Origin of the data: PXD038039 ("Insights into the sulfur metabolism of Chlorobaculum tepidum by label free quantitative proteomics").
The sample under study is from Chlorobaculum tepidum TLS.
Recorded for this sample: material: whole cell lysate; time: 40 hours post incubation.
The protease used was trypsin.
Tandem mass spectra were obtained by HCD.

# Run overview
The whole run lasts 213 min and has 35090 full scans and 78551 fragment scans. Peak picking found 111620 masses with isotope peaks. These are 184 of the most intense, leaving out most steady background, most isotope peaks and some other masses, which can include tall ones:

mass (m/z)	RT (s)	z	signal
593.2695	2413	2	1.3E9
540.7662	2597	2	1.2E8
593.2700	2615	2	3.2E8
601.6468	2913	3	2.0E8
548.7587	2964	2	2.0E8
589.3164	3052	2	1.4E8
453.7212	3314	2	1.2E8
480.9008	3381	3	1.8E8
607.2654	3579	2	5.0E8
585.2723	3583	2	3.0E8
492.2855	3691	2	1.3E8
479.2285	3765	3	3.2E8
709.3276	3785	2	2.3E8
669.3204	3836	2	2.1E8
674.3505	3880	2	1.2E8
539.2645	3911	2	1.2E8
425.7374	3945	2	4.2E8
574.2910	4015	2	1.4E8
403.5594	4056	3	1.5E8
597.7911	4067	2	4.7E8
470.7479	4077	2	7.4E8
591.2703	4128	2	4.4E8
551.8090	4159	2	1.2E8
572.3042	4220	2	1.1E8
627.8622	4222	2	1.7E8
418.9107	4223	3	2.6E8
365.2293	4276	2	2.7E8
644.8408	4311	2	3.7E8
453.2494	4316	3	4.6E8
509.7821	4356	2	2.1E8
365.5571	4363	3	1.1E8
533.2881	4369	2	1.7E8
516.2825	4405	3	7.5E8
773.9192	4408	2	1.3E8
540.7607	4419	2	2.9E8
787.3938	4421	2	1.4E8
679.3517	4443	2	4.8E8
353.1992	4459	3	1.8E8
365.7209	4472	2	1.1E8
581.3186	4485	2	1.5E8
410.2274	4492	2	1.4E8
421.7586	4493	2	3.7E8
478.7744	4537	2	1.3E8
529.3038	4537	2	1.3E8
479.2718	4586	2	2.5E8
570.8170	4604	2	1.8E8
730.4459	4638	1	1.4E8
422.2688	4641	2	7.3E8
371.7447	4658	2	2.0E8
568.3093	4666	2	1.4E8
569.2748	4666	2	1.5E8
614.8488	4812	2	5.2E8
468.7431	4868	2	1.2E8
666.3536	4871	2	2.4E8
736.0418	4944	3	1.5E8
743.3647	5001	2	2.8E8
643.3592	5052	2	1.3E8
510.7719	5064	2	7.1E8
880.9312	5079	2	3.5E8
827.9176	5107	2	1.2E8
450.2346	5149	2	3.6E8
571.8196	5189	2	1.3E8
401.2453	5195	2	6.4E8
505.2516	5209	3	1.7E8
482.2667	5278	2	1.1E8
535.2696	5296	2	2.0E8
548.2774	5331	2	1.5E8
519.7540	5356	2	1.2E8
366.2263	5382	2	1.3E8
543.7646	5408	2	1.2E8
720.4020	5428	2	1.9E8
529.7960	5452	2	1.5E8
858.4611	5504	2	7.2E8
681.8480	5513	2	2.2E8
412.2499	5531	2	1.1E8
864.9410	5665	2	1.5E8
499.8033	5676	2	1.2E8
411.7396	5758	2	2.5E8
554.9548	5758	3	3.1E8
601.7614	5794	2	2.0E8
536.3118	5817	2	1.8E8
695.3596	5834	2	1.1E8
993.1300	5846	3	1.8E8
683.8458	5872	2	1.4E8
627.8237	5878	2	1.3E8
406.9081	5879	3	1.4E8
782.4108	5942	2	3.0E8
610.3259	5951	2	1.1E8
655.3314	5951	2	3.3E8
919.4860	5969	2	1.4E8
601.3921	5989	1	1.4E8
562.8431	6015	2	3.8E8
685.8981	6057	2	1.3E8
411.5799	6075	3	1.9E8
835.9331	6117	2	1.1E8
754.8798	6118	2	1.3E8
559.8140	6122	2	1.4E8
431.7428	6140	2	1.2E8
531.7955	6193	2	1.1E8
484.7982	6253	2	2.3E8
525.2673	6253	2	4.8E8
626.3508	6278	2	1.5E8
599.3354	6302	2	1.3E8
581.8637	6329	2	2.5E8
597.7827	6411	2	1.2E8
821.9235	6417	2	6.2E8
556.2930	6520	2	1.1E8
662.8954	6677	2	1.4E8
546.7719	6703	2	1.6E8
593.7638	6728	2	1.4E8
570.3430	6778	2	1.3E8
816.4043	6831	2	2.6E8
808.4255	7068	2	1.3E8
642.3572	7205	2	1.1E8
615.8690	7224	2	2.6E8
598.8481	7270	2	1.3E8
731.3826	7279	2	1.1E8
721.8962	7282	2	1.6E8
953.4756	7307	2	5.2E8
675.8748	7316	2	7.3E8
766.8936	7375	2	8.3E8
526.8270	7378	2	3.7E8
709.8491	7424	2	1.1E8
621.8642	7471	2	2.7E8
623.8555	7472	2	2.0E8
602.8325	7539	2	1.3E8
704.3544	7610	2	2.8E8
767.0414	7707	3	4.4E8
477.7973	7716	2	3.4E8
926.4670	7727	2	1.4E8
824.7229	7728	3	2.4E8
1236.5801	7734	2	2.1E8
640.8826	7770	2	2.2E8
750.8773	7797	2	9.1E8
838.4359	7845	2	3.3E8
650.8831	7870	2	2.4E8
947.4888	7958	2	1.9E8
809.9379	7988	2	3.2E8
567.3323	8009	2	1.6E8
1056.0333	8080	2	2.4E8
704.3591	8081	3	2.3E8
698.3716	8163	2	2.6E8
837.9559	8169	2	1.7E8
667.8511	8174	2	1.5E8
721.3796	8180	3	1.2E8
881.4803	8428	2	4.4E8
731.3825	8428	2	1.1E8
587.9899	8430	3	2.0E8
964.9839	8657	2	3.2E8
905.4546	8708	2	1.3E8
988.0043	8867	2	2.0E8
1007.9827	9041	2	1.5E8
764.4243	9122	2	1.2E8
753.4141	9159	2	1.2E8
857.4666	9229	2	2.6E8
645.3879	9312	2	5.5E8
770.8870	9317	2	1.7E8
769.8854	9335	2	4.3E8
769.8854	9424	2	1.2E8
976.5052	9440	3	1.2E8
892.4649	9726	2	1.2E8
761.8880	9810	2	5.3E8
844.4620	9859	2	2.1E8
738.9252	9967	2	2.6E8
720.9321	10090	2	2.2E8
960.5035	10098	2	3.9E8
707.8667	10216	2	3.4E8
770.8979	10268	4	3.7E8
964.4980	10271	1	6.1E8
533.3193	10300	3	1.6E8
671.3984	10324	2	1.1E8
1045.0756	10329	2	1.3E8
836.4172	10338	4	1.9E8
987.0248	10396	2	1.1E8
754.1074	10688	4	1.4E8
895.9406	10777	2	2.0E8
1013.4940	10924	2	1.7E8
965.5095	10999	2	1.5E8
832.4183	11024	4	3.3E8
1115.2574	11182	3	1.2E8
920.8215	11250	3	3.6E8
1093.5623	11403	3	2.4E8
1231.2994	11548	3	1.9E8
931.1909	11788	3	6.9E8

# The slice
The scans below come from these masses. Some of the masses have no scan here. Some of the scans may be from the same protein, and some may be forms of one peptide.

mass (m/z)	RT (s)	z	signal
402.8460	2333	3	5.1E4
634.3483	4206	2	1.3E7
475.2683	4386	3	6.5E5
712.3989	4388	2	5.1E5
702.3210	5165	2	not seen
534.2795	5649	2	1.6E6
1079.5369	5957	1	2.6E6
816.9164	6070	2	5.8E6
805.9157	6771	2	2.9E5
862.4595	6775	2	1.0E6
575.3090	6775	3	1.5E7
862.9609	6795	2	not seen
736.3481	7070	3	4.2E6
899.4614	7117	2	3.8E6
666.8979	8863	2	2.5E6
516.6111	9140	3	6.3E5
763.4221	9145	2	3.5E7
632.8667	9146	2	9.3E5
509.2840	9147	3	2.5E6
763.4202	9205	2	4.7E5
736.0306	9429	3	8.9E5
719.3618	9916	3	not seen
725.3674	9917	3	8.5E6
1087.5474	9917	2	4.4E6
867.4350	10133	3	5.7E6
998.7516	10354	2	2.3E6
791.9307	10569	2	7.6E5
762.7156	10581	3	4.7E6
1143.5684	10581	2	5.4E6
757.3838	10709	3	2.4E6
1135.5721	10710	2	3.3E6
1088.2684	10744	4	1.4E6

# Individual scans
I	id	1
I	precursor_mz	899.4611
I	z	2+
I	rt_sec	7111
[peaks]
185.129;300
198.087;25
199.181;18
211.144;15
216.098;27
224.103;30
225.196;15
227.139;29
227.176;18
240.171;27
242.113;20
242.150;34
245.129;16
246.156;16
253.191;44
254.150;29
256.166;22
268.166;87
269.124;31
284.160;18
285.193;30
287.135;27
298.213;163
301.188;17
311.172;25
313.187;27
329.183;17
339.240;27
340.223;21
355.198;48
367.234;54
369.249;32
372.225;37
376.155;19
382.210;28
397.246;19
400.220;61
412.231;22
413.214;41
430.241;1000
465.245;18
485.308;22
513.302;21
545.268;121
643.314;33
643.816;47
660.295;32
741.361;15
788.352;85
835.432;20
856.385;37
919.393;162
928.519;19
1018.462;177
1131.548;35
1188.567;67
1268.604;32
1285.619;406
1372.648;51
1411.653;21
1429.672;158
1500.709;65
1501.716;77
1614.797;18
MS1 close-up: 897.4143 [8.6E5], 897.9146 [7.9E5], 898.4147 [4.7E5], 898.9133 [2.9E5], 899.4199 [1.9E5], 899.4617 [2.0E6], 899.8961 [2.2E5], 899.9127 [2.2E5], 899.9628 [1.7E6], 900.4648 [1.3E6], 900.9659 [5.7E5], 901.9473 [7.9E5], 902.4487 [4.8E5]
Peptide call: ALLAGSPGIVMQDDPSAR
Certainty: high, 99%
Interpreted peaks:
y4	430.241
y12	1285.619
b2	185.129
y9	1018.462
b3	298.213
y8	919.393
y14	1429.672
y5	545.268
internal PGI	268.166
y7	788.352
y15 iso1	1501.716
y11	1188.567
y15	1500.709
internal PGIV	367.234
y13	1372.648
internal SPGI	355.198
y12++ iso1	643.816
y4-NH3	413.214
y10	1131.548
internal LAG	242.150
y12++	643.314
y6	660.295
b4	369.249
y12-NH3	1268.604
internal GSP-H2O	224.103
internal AGS	216.098
internal AGS-H2O	198.087
a6	485.308
y4-H2O	412.231
b6	513.302
y14-H2O	1411.653
internal GSP	242.113
internal LL	227.176
internal LL-CO	199.181
internal LAGS	329.183
y2	246.156

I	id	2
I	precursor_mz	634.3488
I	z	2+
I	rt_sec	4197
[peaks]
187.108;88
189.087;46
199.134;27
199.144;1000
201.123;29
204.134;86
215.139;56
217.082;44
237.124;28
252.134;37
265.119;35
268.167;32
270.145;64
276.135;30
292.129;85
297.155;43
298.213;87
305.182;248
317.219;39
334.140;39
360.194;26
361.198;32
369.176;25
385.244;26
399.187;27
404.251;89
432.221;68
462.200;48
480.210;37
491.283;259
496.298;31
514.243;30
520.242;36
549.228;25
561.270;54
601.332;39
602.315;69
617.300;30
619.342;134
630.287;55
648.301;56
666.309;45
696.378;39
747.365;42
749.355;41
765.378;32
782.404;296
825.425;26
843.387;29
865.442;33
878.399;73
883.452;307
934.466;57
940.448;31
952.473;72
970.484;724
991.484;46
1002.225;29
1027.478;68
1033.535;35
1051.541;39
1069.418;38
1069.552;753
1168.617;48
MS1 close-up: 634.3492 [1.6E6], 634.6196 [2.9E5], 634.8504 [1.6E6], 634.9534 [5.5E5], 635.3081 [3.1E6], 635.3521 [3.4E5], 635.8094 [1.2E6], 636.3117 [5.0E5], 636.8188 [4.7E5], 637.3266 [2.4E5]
Peptide call: VVVSTYQSVTGK
Certainty: high, 99%
Interpreted peaks:
b2	199.144
y10	1069.552
y9	970.484
y8	883.452
y7	782.404
y5	491.283
y3	305.182
y6	619.342
y4	404.251
y2-NH3	187.108
b3	298.213
y2	204.134
internal YQ	292.129
y9-H2O	952.473
y6-NH3	602.315
y11	1168.617
internal ST	189.087
y6-H2O	601.332
y10-H2O	1051.541
internal STYQ	480.210
internal TY	265.119
y8-H2O	865.442
y7-NH3	765.378
internal VT	201.123
internal TY-CO	237.124
b4	385.244

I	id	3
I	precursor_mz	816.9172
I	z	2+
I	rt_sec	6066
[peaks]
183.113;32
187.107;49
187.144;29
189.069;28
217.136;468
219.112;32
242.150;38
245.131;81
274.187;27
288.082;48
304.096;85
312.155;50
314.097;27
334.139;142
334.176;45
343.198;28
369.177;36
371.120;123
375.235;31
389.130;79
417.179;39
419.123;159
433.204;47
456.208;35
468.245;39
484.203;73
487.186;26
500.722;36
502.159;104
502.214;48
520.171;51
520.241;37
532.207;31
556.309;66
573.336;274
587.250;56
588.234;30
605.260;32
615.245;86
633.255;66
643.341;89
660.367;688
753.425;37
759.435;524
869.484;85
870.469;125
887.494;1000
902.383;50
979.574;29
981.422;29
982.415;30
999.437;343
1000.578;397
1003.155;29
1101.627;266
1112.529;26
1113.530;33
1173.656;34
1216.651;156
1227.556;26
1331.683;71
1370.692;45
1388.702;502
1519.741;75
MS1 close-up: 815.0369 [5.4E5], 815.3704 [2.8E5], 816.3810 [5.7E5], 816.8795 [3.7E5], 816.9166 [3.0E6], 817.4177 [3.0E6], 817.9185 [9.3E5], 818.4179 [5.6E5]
Peptide call: IMGDDTIQVSPTTVR
Certainty: high, 99%
Interpreted peaks:
y8	887.494
y6	660.367
y7	759.435
y13	1388.702
a2	217.136
y9	1000.578
y5	573.336
y10	1101.627
internal MGDD	419.123
y11	1216.651
y8-NH3	870.469
y6-NH3	643.341
b6-H2O	615.245
internal MGD	304.096
y8-H2O	869.484
b2	245.131
internal GDDT	389.130
y14	1519.741
y12	1331.683
y5-NH3	556.309
b6	633.255
internal GDD	288.082
y13-H2O	1370.692
b4	417.179
internal IQ	242.150
a6	605.260
b5	532.207
y3	375.235
internal MG	189.069
internal TIQ	343.198
y2	274.187
Probably co-isolated: SVFADIPPEQDEER/2 at m/z 816.38, with b2 187.107, b3 334.176, y3 433.204, b5 520.241, y7 902.383, y8 999.437, y9 1112.529, y10 1227.556

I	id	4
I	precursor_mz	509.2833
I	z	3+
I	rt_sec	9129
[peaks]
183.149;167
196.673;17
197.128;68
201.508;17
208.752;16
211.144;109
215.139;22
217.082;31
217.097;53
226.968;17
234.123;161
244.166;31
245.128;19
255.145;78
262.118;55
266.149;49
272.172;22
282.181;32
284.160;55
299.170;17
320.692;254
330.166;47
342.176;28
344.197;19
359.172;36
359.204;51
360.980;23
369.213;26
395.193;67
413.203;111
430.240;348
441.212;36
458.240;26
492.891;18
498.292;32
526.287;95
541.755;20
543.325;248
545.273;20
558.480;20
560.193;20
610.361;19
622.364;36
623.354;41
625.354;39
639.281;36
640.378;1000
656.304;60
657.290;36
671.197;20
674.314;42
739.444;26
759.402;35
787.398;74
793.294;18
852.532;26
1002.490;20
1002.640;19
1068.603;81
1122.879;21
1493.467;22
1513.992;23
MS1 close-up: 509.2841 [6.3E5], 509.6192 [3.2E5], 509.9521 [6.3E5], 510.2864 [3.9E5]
Peptide call: NFPVSELVPLASPR
Certainty: high, 99%
Interpreted peaks:
y6	640.378
y4	430.240
y6++	320.692
y5	543.325
internal PL-CO	183.149
a2	234.123
internal PVSE	413.203
internal PL	211.144
y10-NH3++	526.287
y10	1068.603
y2-NH3	255.145
b7	787.398
internal PV	197.128
b6-H2O	656.304
internal PVS	284.160
b2	262.118
y3	359.204
internal PVS-H2O	266.149
internal SEL	330.166
b6	674.314
y6-NH3	623.354
internal PVSELV	625.354
b4-NH3	441.212
y6-H2O	622.364
b3	359.172
b6-NH3	657.290
a7	759.402
internal PLA	282.181
internal SE	217.082
y3-NH3	342.176
internal PLAS	369.213
b4	458.240
y8	852.532
y7	739.444
y2	272.172
b5	545.273
internal FP	245.128
internal FPV	344.197

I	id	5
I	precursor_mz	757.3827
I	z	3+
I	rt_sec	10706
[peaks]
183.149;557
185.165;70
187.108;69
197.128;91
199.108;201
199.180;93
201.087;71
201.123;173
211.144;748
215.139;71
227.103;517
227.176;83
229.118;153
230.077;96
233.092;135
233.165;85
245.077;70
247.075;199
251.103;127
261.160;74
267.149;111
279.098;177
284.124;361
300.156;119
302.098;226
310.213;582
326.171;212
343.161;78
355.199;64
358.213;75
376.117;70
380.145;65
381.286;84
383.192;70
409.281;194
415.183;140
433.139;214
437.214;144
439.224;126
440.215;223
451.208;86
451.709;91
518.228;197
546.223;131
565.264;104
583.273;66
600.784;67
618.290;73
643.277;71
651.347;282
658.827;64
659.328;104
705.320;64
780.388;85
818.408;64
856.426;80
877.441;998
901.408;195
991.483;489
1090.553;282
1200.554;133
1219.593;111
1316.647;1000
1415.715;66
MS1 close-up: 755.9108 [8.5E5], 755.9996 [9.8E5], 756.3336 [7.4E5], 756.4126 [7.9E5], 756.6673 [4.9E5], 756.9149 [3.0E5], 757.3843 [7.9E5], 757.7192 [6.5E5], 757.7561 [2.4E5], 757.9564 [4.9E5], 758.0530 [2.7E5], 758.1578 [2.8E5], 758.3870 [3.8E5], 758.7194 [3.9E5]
Peptide call: MDEGIPLVVPEVNPETIFDR
Certainty: high, 99%
Interpreted peaks:
y11	1316.647
y7	877.441
internal PLV	310.213
y8	991.483
y5	651.347
y9	1090.553
internal DEG	302.098
internal PEVN	440.215
b4	433.139
internal VPE	326.171
b2	247.075
a5	518.228
internal PLVV	409.281
y3	437.214
internal DEGI	415.183
b5	546.223
y7++	439.224
internal EGI	300.156
y10	1219.593
y6	780.388
internal EVN	343.161
b6	643.277
b3	376.117
y12	1415.715
y11++	658.827

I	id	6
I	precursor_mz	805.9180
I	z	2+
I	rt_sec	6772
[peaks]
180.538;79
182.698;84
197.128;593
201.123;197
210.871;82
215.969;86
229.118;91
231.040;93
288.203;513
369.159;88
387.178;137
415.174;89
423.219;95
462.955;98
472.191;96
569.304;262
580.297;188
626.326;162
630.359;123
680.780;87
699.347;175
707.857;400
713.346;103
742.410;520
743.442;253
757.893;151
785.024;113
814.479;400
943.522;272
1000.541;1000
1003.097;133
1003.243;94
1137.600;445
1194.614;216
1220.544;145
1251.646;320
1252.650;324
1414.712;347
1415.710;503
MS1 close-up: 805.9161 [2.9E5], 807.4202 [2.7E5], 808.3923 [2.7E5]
Peptide call: PVYGGHGEALNVELR
Certainty: high, 99%
Interpreted peaks:
y9	1000.541
b2	197.128
y2	288.203
y13 iso1	1415.710
y10	1137.600
y7	814.479
y13++	707.857
y13	1414.712
y12 iso1	1252.650
y12	1251.646
y8	943.522
y10++	569.304
y6	743.442
internal VE-CO	201.123
y13-NH3++	699.347
y12++	626.326
y5	630.359
internal VE	229.118
internal YGGH	415.174

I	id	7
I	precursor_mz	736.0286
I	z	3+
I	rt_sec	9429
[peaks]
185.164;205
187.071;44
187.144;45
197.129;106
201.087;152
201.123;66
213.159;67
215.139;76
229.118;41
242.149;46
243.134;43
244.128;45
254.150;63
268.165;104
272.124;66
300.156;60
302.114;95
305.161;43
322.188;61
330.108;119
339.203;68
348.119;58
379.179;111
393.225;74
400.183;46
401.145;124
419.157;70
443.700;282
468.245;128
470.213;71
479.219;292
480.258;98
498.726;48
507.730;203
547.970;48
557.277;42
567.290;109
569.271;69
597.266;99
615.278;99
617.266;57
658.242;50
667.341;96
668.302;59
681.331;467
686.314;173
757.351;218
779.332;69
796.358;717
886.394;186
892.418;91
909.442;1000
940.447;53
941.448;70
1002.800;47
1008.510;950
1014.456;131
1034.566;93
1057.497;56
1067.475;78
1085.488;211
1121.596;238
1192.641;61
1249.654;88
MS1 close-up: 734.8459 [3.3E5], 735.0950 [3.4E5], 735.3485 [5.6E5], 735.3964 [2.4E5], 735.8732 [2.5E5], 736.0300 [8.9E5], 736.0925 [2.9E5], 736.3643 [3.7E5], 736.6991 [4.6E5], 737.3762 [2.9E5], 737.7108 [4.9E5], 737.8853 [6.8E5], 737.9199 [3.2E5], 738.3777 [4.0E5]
Peptide call: EW[Dioxidation]APVAAEAGAIVIDNSSAFR
Certainty: fairly high, 90%
Interpreted peaks:
y8	909.442
y9	1008.510
y7	796.358
y6	681.331
y10	1121.596
b7	757.351
b11	1085.488
internal IV-CO	185.164
b8	886.394
b6	686.314
internal AE	201.087
b10	1014.456
internal PVAAE	468.245
b3-H2O	401.145
b2-H2O	330.108
y5	567.290
internal PV	197.129
internal APV	268.165
b5	615.278
b5-H2O	597.266
y4	480.258
y8-NH3	892.418
y12	1249.654
b11-H2O	1067.475
y3	393.225
b3	419.157
y7-NH3	779.332
internal APVA	339.203
internal IV	213.159
internal AAE	272.124
internal ID-CO	201.123
y11	1192.641
y2	322.188
b6-H2O	668.302
b2	348.119
a11	1057.497
internal VAA	242.149
y2-NH3	305.161
internal ID	229.118

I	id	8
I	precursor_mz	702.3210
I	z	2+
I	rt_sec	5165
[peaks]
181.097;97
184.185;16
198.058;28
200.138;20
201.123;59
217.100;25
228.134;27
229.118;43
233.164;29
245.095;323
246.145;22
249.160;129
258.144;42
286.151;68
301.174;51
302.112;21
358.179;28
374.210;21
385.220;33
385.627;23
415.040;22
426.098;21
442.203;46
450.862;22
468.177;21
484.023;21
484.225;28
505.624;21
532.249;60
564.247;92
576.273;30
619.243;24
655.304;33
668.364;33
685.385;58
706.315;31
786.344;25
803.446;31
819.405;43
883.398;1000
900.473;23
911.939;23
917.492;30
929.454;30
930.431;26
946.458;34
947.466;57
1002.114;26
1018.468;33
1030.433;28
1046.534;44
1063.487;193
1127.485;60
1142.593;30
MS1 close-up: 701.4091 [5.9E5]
Peptide call: LYPM[Oxidation]PMTSYER
Certainty: high, 99%
Interpreted peaks:
y7	883.398
internal PM[Oxidation]	245.095
y9-CH4SO	1063.487
a2	249.160
y9++	564.247
y2-H2O	286.151
y9	1127.485
y9-CH4SO++	532.249
y7++	442.203
y5	655.304
y8	1030.433
internal PM[Oxidation]-CO	217.100
y6	786.344
b3	374.210

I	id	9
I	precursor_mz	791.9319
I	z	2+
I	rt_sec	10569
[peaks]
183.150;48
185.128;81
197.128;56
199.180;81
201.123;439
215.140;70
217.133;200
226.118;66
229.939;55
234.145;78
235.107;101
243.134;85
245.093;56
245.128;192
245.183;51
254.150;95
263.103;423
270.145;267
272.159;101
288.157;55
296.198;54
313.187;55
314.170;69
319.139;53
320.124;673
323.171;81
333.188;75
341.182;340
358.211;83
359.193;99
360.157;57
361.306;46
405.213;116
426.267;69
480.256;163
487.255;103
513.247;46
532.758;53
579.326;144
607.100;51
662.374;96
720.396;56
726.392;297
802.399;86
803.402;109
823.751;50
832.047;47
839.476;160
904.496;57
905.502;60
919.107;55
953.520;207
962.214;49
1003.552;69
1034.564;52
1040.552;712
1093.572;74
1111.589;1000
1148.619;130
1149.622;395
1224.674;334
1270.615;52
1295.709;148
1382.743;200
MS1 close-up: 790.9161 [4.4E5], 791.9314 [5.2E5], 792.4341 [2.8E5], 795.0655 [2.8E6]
Peptide call: SLSALASNLFVFSAR
Certainty: high, 99%
Interpreted peaks:
y10	1111.589
y9	1040.552
b2	201.123
b4-H2O	341.182
y11	1224.674
y6	726.392
b3-H2O	270.145
y8	953.520
y13	1382.743
y4	480.256
y7	839.476
y12	1295.709
y5	579.326
internal VFSA	405.213
internal LSA	272.159
internal FS	235.107
b4	359.193
internal LSA-H2O	254.150
internal AL	185.128
y3	333.188
y10-H2O	1093.572
b3	288.157

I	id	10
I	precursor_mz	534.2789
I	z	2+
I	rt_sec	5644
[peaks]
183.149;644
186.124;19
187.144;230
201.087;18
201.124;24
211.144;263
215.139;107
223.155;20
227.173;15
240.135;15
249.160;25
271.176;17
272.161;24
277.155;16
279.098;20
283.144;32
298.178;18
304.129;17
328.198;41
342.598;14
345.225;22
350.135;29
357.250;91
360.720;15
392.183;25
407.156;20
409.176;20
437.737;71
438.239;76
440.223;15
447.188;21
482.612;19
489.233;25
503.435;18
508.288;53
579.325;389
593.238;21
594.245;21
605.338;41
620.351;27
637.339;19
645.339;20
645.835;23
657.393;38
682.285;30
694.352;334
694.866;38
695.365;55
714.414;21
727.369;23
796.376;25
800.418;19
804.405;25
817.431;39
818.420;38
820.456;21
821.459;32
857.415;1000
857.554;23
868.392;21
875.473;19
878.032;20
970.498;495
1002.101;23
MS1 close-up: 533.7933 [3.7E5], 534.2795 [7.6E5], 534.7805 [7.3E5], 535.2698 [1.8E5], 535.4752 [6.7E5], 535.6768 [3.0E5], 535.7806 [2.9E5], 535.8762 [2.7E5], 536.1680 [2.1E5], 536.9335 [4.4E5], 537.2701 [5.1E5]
Peptide call: PLYDAYGIR
Certainty: high, 99%
Interpreted peaks:
y7	857.415
a2	183.149
y8	970.498
y5	579.325
y6	694.352
b2	211.144
y4	508.288
y3-NH3	328.198
internal YDA	350.135
b4	489.233
internal LYD	392.183
internal LY-CO	249.160
y3	345.225
internal DAYG	407.156
internal YD	279.098
y2-NH3	271.176
internal LY	277.155

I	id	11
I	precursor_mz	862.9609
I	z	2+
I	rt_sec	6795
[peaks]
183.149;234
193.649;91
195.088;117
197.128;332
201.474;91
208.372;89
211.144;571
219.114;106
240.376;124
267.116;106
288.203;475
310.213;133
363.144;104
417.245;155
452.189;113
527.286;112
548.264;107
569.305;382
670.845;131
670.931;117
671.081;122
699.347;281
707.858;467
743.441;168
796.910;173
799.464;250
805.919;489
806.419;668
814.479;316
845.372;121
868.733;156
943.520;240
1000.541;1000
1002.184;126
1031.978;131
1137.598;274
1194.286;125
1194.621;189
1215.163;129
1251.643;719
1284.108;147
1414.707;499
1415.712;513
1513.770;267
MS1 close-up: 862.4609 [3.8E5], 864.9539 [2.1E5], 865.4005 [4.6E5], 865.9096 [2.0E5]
Peptide call: IPVYGGHGEALNVELR with an M+1 precursor
Certainty: high, 99%
Interpreted peaks:
y9	1000.541
y12	1251.643
y15++ iso1	806.419
b2	211.144
y13 iso1	1415.712
y13	1414.707
y15++	805.919
y2	288.203
y13++	707.858
y10++	569.305
internal PV	197.128
y7	814.479
y13-NH3++	699.347
y10	1137.598
y14	1513.770
y8	943.520
a2	183.149
y11	1194.621
y15-H2O++	796.910
y6	743.441
y3	417.245
b3	310.213
internal GH	195.088

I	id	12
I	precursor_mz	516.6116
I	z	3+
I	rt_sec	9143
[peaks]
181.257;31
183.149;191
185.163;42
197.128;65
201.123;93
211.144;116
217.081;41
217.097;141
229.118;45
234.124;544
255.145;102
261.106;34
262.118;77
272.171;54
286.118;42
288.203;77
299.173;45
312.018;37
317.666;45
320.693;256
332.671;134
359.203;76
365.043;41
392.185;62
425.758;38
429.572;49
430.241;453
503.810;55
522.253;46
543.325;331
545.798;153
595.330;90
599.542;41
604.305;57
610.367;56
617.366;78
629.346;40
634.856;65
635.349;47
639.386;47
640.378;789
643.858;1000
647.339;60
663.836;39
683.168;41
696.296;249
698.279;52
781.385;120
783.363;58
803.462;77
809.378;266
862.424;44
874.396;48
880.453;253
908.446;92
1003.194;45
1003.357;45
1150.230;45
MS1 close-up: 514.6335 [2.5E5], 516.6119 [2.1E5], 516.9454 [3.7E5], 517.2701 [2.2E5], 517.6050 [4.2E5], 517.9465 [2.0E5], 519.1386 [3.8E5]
Compared with scan 4, this peptide measures about 21.98 Da heavier. The peaks in common include scan 4's b2, y2, y3, y4, y5, y6 and y6++. Moved by the same mass: scan 4's b6 to 696.296, b7 to 809.378.
Peptide call: NFPVSELVPLASPR, carrying a sodium ion in place of a proton (+21.982 Da) at an undetermined site
Certainty: fairly high, 90%
Interpreted peaks:
y12++	643.858
y6	640.378
a2	234.124
y4	430.241
y5	543.325
b7	809.378
y6++	320.693
a8	880.453
b6	696.296
internal PL-CO	183.149
y10++	545.798
a7	781.385
internal PL	211.144
y2-NH3	255.145
b8	908.446
y11++	595.330
b2	262.118
y3	359.203
internal PV	197.128
y12-H2O++	634.856
internal PVSE[Cation:Na]LV	647.339
y2	272.171
y12+++	429.572
y12-NH3++	635.349

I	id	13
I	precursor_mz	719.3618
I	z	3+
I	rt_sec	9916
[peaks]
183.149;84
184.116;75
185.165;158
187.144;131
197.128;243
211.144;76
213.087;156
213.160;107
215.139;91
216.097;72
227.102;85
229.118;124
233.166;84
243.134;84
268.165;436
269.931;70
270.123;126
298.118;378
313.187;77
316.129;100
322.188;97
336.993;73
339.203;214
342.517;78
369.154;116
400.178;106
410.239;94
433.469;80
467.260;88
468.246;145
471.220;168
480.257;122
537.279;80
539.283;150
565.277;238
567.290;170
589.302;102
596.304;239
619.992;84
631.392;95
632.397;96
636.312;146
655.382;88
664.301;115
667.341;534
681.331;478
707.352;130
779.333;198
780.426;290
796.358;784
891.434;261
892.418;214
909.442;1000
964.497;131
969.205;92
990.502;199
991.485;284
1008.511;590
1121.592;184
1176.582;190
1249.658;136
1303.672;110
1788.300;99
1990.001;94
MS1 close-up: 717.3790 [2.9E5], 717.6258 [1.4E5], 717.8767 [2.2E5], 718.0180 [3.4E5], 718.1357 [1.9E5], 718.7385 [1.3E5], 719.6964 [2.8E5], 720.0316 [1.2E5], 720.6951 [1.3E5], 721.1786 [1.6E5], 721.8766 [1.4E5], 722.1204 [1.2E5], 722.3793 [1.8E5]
Relative to scan 7, this peptide measures about 50.00 Da lighter. Shared peaks include scan 7's y4, y5, y6, y7, y8, y9, y10 and y12. Moved by the same mass: scan 7's b2 to 298.118, b3 to 369.154, b5 to 565.277, b6 to 636.312, b7 to 707.352.
Peptide call: [Glu->pyro-Glu]-EWAPVAAEAGAIVIDNSSAFR
Certainty: low, 60%
Interpreted peaks:
y8	909.442
y7	796.358
y9	1008.511
y6	681.331
internal APV	268.165
b2	298.118
y9-NH3	991.485
y8-H2O	891.434
internal PV	197.128
b5	565.277
internal APVA	339.203
y8-NH3	892.418
y9-H2O	990.502
y7-NH3	779.333
y10	1121.592
y5	567.290
internal IV-CO	185.165
internal PVAAEA	539.283
b6	636.312
internal PVAAE	468.246
y12	1249.658
b7	707.352
a2	270.123
internal ID	229.118
y4	480.257
b3	369.154
y6-NH3	664.301
y13-NH3	1303.672
internal IV	213.160
y2	322.188
a5	537.279
internal AGAI	313.187

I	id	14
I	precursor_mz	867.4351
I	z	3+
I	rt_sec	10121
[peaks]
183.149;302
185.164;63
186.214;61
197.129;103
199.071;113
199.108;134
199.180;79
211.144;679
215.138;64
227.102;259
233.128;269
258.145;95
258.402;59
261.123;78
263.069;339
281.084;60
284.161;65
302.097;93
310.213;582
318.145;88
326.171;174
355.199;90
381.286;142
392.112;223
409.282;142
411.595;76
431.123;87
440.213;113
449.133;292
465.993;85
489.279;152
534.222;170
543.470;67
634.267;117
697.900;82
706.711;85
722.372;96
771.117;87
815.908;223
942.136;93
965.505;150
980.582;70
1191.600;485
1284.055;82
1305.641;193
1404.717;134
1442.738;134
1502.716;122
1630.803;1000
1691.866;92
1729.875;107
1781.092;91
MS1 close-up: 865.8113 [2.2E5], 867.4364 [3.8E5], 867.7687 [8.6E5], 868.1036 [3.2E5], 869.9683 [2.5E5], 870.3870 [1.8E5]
Peptide call: M[Oxidation]DEGIPLVVPEVNPETIFDREGK
Certainty: fairly high, 90%
Interpreted peaks:
y14	1630.803
internal PLV	310.213
y10	1191.600
b2	263.069
b4	449.133
b3	392.112
y14++	815.908
y11	1305.641
internal VPE	326.171
y4	489.279
y8	965.505
internal PLVV	409.282
y12	1404.717
internal PEVN	440.213
b2-CH4SO	199.071
y15	1729.875
internal DEG	302.097
b4-H2O	431.123

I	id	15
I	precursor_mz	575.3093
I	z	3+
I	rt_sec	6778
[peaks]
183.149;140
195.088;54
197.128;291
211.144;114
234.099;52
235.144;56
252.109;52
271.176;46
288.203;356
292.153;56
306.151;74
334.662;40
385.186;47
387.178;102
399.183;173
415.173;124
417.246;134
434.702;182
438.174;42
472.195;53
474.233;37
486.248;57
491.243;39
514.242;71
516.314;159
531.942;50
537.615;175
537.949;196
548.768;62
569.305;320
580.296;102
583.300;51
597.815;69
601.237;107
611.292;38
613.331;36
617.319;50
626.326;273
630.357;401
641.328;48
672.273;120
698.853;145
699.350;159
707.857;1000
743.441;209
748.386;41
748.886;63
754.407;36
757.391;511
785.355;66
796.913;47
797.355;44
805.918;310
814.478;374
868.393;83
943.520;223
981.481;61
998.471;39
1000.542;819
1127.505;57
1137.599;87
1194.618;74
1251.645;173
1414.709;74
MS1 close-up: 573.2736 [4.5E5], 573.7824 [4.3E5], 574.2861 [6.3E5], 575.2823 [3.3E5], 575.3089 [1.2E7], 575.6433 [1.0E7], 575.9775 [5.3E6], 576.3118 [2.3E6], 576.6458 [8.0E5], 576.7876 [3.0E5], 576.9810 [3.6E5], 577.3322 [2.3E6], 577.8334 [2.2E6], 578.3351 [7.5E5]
Compared with scan 6, this peptide measures about 113.08 Da heavier. Shared peaks include that scan's y8, y9, y10, y10++, y12, y12++, y13 and y13++.
Peptide call: IPVYGGHGEALNVELR
Certainty: high, 99%
Interpreted peaks:
y13++	707.857
y9	1000.542
y14++	757.391
y5	630.357
y7	814.478
y2	288.203
y10++	569.305
y15++	805.918
internal PV	197.128
y12++	626.326
y8	943.520
y6	743.441
y15+++ iso1	537.949
y15+++	537.615
y12	1251.645
y4	516.314
y13-NH3++	699.350
y13-H2O++	698.853
a2	183.149
y3	417.246
internal YGGH	415.173
b2	211.144
y10	1137.599
y11	1194.618
y13	1414.709
y11++	597.815
y14-NH3++	748.886
b10	981.481
internal GH	195.088
internal GGH	252.109
y12-H2O++	617.319
y15-H2O++	796.913
y2-NH3	271.176
y14-H2O++	748.386
b10++	491.243
internal PVYGGH	611.292
internal PVYGG	474.233
y5-NH3	613.331

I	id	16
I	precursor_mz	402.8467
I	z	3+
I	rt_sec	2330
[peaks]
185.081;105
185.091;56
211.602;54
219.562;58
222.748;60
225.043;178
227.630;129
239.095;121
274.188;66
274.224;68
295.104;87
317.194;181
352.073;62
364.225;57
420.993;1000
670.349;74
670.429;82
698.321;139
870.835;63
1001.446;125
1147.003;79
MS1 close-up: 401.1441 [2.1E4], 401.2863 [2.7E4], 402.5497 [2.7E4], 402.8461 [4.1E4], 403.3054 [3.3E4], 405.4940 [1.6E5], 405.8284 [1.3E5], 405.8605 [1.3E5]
Peptide call: M[Oxidation]M[Oxidation]TLDEHAAR
Certainty: fairly high, 90%
Interpreted peaks:
y3	317.194
y6	698.321
y4++	227.630

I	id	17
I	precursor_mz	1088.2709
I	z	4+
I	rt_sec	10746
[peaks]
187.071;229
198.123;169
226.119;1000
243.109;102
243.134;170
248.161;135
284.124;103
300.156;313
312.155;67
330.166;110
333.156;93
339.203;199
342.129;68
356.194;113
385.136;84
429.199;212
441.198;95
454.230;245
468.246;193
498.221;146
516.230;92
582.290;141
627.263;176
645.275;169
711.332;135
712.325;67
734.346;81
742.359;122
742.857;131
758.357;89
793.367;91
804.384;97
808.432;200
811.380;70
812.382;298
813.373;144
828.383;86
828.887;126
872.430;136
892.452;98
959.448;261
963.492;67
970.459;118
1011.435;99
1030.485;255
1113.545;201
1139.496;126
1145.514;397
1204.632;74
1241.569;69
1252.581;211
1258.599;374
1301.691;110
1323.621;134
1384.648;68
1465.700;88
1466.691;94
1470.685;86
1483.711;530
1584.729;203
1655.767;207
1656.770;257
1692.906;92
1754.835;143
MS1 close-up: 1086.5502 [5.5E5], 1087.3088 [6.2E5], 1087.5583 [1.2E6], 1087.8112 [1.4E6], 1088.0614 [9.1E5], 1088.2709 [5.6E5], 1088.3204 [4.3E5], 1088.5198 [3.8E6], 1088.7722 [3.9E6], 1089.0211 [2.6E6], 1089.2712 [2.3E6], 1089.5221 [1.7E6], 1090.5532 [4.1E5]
Peptide call: DALESELAGNIPDEFTHFHQIAFNAVPQIDAFTENGYTK
Certainty: fairly high, 90%
Interpreted peaks:
internal PQ	226.119
y13	1483.711
y10	1145.514
y11	1258.599
b3	300.156
y7	812.382
y8	959.448
y9	1030.485
internal PQID	454.230
b2	187.071
b4	429.199
b11	1113.545
internal PQI	339.203
y4	468.246
b6-H2O	627.263
internal LE	243.134
internal PQ-CO	198.123
b6	645.275
b5-H2O	498.221
y5	582.290
y2	248.161
y6	711.332
y13++ iso1	742.857
y13++	742.359
internal LAGN	356.194
internal LES	330.166
internal AGN	243.109
y13-NH3	1466.691
internal AFN	333.156
b5	516.230
b7	758.357
y13-H2O	1465.700
b8-H2O	811.380
y11-NH3	1241.569
b25++	1384.648
internal PDE	342.129
internal LES-H2O	312.155

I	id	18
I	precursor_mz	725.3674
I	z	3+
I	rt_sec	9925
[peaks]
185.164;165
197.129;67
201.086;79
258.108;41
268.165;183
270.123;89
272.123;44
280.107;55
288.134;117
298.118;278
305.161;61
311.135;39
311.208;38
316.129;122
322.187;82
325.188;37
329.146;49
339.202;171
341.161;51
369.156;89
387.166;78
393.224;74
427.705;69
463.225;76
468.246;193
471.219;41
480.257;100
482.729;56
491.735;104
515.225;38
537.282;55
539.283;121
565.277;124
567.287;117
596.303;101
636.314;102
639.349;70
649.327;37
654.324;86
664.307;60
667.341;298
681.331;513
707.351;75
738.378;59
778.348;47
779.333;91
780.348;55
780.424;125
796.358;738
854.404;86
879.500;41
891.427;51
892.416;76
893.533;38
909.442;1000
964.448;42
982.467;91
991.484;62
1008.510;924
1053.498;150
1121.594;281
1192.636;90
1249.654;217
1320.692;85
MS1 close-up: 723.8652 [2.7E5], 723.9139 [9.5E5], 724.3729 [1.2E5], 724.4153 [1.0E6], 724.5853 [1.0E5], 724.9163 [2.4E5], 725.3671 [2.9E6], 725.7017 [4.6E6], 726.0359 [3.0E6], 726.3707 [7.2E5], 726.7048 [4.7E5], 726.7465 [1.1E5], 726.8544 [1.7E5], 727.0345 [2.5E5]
Against scan 7, the neutral mass is about 31.98 Da lighter. Recurring here: that scan's y5, y6, y7, y8, y9, y10, y11 and y12. Shifted by that mass: scan 7's b2 to 316.129, b3 to 387.166, b6 to 654.324, b8 to 854.404, b10 to 982.467.
Peptide call: EWAPVAAEAGAIVIDNSSAFR
Certainty: high, 99%
Interpreted peaks:
y8	909.442
y9	1008.510
y7	796.358
y6	681.331
y10	1121.594
b2-H2O	298.118
y12	1249.654
internal PVAAE	468.246
internal APV	268.165
internal APVA	339.202
b11	1053.498
b5-H2O	565.277
b2	316.129
internal PVAAEA	539.283
a2	288.134
y5	567.287
b6-H2O	636.314
y4	480.257
b10	982.467
y7-NH3	779.333
y11	1192.636
b3-H2O	369.156
b8	854.404
b6	654.324
y13	1320.692
y2	322.187
internal AE	201.086
b3	387.166
y4-NH3	463.225
y8-NH3	892.416
b7-H2O	707.351
y3	393.224
internal PV	197.129
y9-NH3	991.484
y2-NH3	305.161
y6-NH3	664.307
y8-H2O	891.427
internal AEAG	329.146
y7-H2O	778.348
internal AAE	272.123
b10-H2O	964.448
internal EAG	258.108

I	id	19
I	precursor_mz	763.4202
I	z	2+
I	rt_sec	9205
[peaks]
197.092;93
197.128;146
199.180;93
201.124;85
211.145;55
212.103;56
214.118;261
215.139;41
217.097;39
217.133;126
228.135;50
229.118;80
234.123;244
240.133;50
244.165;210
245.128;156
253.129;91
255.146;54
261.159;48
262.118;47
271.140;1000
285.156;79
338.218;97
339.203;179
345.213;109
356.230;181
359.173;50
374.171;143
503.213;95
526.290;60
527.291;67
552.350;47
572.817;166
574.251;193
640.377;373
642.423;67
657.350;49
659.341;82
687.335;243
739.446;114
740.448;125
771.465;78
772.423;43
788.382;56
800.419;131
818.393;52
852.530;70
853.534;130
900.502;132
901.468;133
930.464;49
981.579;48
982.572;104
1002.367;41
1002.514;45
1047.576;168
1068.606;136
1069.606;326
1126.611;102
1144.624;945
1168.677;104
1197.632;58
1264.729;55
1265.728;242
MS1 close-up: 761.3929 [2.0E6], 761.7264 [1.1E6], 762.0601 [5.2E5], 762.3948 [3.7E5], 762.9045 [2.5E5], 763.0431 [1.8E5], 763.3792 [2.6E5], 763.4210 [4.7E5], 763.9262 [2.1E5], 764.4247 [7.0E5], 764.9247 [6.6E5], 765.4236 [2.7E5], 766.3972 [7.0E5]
Same neutral mass as scan 4, in a different charge state. Shared peaks include scan 4's b2, b3, y6, y7, y8 and y10.
Peptide call: NFPVSELVPLASPR
Certainty: fairly high, 90%
Interpreted peaks:
y6	640.377
a2	234.123
y10	1068.606
y7	739.446
y8	852.530
y12	1264.729
y2-NH3	255.146
b3	359.173
y9	981.579
b2	262.118

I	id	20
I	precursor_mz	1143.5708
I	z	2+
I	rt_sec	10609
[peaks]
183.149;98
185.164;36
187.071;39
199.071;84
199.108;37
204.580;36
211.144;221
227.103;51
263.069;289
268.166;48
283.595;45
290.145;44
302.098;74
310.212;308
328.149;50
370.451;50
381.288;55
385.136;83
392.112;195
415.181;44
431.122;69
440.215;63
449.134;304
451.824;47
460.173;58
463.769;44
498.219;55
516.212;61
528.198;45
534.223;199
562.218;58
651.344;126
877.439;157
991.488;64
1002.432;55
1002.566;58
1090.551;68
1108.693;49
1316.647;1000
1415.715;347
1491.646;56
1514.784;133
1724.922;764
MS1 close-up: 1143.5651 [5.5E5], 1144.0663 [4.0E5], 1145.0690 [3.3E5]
Relative to scan 5, the neutral mass is about 16.00 Da heavier. The peaks in common include that scan's y5, y7, y8, y9, y11 and y12. Moved by the same mass: scan 5's b2 to 263.069, b3 to 392.112, b4 to 449.134, b5 to 562.218.
Peptide call: M[Oxidation]DEGIPLVVPEVNPETIFDR
Certainty: high, 99%
Interpreted peaks:
y11	1316.647
y15	1724.922
y12	1415.715
internal PLV	310.212
b4	449.134
b2	263.069
internal IP	211.144
a5	534.223
b3	392.112
y7	877.439
y13	1514.784
y5	651.344
internal IP-CO	183.149
b2-CH4SO	199.071
b4-CH4SO	385.136
internal DEG	302.098
b4-H2O	431.122
y9	1090.551
y8	991.488
internal PEVN	440.215
b5	562.218
b5-CH4SO	498.219
internal PE	227.103
internal PET	328.149
internal GIP	268.166
y2	290.145
internal DEGI	415.181
internal EG	187.071
internal PE-CO	199.108

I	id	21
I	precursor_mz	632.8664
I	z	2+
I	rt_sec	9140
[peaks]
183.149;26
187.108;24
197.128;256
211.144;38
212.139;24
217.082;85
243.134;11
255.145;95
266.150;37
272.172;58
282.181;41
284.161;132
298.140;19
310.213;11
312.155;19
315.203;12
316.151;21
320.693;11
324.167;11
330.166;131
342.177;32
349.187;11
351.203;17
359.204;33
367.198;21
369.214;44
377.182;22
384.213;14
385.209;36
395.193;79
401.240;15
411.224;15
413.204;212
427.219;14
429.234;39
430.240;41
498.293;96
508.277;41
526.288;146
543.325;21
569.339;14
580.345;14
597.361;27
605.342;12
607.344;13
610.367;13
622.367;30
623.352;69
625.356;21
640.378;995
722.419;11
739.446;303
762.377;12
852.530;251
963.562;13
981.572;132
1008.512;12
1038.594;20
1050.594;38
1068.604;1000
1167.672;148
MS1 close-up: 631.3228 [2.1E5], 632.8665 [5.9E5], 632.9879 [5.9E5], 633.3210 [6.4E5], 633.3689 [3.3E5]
Against scan 19, this peptide measures about 261.11 Da lighter. The peaks in common include scan 19's y6, y7, y8, y9 and y10.
Peptide call: PVSELVPLASPR
Certainty: high, 99%
Interpreted peaks:
y10	1068.604
y6	640.378
y7	739.446
b2	197.128
y8	852.530
b4	413.204
y11	1167.672
b5	526.288
b3	284.161
y9	981.572
internal SEL	330.166
a5	498.293
y2-NH3	255.145
internal SE	217.082
b4-H2O	395.193
y6-NH3	623.352
y2	272.172
internal PLAS	369.214
y4	430.240
b5-H2O	508.277
internal PLA	282.181
internal VSEL	429.234
internal PL	211.144
y10-H2O	1050.594
b3-H2O	266.150
a4	385.209
y3	359.204
y3-NH3	342.177
y6-H2O	622.367
a6	597.361
internal PL-CO	183.149
internal VS	187.108
internal VSE	316.151
y5	543.325
b6	625.356
internal SEL-H2O	312.155
internal VSE-H2O	298.140
y9-H2O	963.562
b6-H2O	607.344
internal EL	243.134
y6++	320.693
internal LVP	310.213

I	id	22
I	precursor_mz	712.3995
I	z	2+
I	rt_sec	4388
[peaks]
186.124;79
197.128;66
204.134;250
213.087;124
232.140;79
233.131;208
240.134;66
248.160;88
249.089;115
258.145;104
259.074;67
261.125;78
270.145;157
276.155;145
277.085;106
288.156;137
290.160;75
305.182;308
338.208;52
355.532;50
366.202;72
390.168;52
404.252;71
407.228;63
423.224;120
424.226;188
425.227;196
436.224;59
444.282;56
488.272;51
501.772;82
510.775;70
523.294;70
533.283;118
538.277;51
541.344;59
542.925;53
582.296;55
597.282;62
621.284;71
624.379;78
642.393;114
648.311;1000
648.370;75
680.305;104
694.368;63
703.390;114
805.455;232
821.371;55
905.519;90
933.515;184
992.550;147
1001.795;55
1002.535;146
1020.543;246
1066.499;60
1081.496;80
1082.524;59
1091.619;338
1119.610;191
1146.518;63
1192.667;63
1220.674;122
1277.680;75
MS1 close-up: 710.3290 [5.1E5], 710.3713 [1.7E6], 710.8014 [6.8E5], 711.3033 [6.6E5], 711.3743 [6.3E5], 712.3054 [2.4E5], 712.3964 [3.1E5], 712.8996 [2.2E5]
Against scan 2, this peptide measures about 156.10 Da heavier. Recurring here: that scan's y2, y3 and y4. Moved by the same mass: that scan's b4 to 541.344 (b5 here).
Peptide call: RVVVSTYQSVTGK
Certainty: high, 99%
Interpreted peaks:
a10	1091.619
y3	305.182
y2	204.134
b9	1020.543
b7	805.455
b10	1119.610
b8	933.515
a9	992.550
b9-H2O	1002.535
y3-NH3	288.156
b11	1220.674
prec-H2O++	703.390
b6	642.393
internal VTG	258.145
a8	905.519
b9-H2O++	501.772
y2-H2O	186.124
b6-H2O	624.379
b12	1277.680
y4	404.252
b9++	510.775
internal VTG-H2O	240.134
a11	1192.667
b5	541.344

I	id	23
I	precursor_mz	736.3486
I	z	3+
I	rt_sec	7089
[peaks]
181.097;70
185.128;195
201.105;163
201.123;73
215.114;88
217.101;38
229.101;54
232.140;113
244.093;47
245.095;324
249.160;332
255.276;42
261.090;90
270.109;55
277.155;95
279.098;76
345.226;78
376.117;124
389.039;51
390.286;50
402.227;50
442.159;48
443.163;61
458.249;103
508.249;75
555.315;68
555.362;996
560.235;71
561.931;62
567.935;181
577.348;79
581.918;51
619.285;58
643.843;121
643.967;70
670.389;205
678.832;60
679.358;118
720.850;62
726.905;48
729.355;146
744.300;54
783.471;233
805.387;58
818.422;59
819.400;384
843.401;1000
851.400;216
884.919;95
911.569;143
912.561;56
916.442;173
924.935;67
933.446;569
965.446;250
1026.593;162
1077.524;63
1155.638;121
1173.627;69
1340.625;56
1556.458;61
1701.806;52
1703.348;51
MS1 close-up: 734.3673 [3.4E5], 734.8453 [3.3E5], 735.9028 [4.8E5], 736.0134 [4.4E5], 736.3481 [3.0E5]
Peptide call: LYPM[Oxidation]PMTSYERDEVFVGR with an M+1 precursor
Certainty: medium, 65%
Competing matches: LYPMPM[Oxidation]TSYERDEVFVGR with an M+1 precursor, very low, 25%
Same sequence; the site is what is uncertain.
Interpreted peaks, taking the likeliest candidate:
y14++	843.401
y16-CH4SO++	933.446
a2	249.160
y16++	965.446
y12++	729.355
y2	232.140
b2	277.155
y2-NH3	215.114
y5	577.348
y16+++	643.967
y11++	678.832

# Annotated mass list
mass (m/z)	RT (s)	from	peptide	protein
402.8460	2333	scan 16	M[Oxidation]M[Oxidation]TLDEHAAR	cbiQ
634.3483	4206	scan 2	VVVSTYQSVTGK	asd
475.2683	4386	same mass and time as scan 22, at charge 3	RVVVSTYQSVTGK	asd
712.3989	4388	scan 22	RVVVSTYQSVTGK	asd
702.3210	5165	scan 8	LYPM[Oxidation]PMTSYER	asd
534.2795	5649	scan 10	PLYDAYGIR	asd
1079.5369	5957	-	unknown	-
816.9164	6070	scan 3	IMGDDTIQVSPTTVR	asd
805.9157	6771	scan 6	PVYGGHGEALNVELR	asd
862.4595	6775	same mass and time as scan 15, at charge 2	IPVYGGHGEALNVELR	asd
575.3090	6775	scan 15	IPVYGGHGEALNVELR	asd
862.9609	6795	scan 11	IPVYGGHGEALNVELR with an M+1 precursor	asd
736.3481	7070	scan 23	LYPM[Oxidation]PMTSYERDEVFVGR with an M+1 precursor (site uncertain)	asd
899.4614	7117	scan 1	ALLAGSPGIVMQDDPSAR	asd
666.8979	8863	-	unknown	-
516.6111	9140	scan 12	NFPVSELVPLASPR with a sodium ion in place of a proton (+21.982 Da) (unlocalised)	asd
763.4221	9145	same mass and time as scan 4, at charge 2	NFPVSELVPLASPR	asd
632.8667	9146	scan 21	PVSELVPLASPR	asd
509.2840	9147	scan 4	NFPVSELVPLASPR	asd
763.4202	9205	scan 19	NFPVSELVPLASPR	asd
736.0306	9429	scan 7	EW[Dioxidation]APVAAEAGAIVIDNSSAFR	asd
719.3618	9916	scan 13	[Glu->pyro-Glu]-EWAPVAAEAGAIVIDNSSAFR (uncertain)	asd, if the peptide is right
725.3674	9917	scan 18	EWAPVAAEAGAIVIDNSSAFR	asd
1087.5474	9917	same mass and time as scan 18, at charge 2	EWAPVAAEAGAIVIDNSSAFR	asd
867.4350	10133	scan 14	M[Oxidation]DEGIPLVVPEVNPETIFDREGK	asd
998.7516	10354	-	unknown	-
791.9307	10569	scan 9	SLSALASNLFVFSAR	cbiQ
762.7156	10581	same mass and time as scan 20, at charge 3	M[Oxidation]DEGIPLVVPEVNPETIFDR	asd
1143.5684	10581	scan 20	M[Oxidation]DEGIPLVVPEVNPETIFDR	asd
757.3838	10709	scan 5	MDEGIPLVVPEVNPETIFDR	asd
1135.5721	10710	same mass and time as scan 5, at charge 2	MDEGIPLVVPEVNPETIFDR	asd
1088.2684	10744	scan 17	DALESELAGNIPDEFTHFHQIAFNAVPQIDAFTENGYTK	asd

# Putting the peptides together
- Scans 1, 2, 3, 4, 5, 6, 7, 8, 10, 11, 12, 14, 15, 17, 18, 19, 20, 21, 22 and 23: 15 peptides of Aspartate-semialdehyde dehydrogenase (asd, Q8KB62). These scans cover residues 30-43, 83-126, 147-168, 174-212, 224-254 and 264-299 of its 338 residues. Scan 13 may belong here too.
- Scans 9 and 16: 2 peptides of Cobalt transport protein (cbiQ, Q8KFD5). These scans cover residues 1-10 and 192-206 of its 261 residues.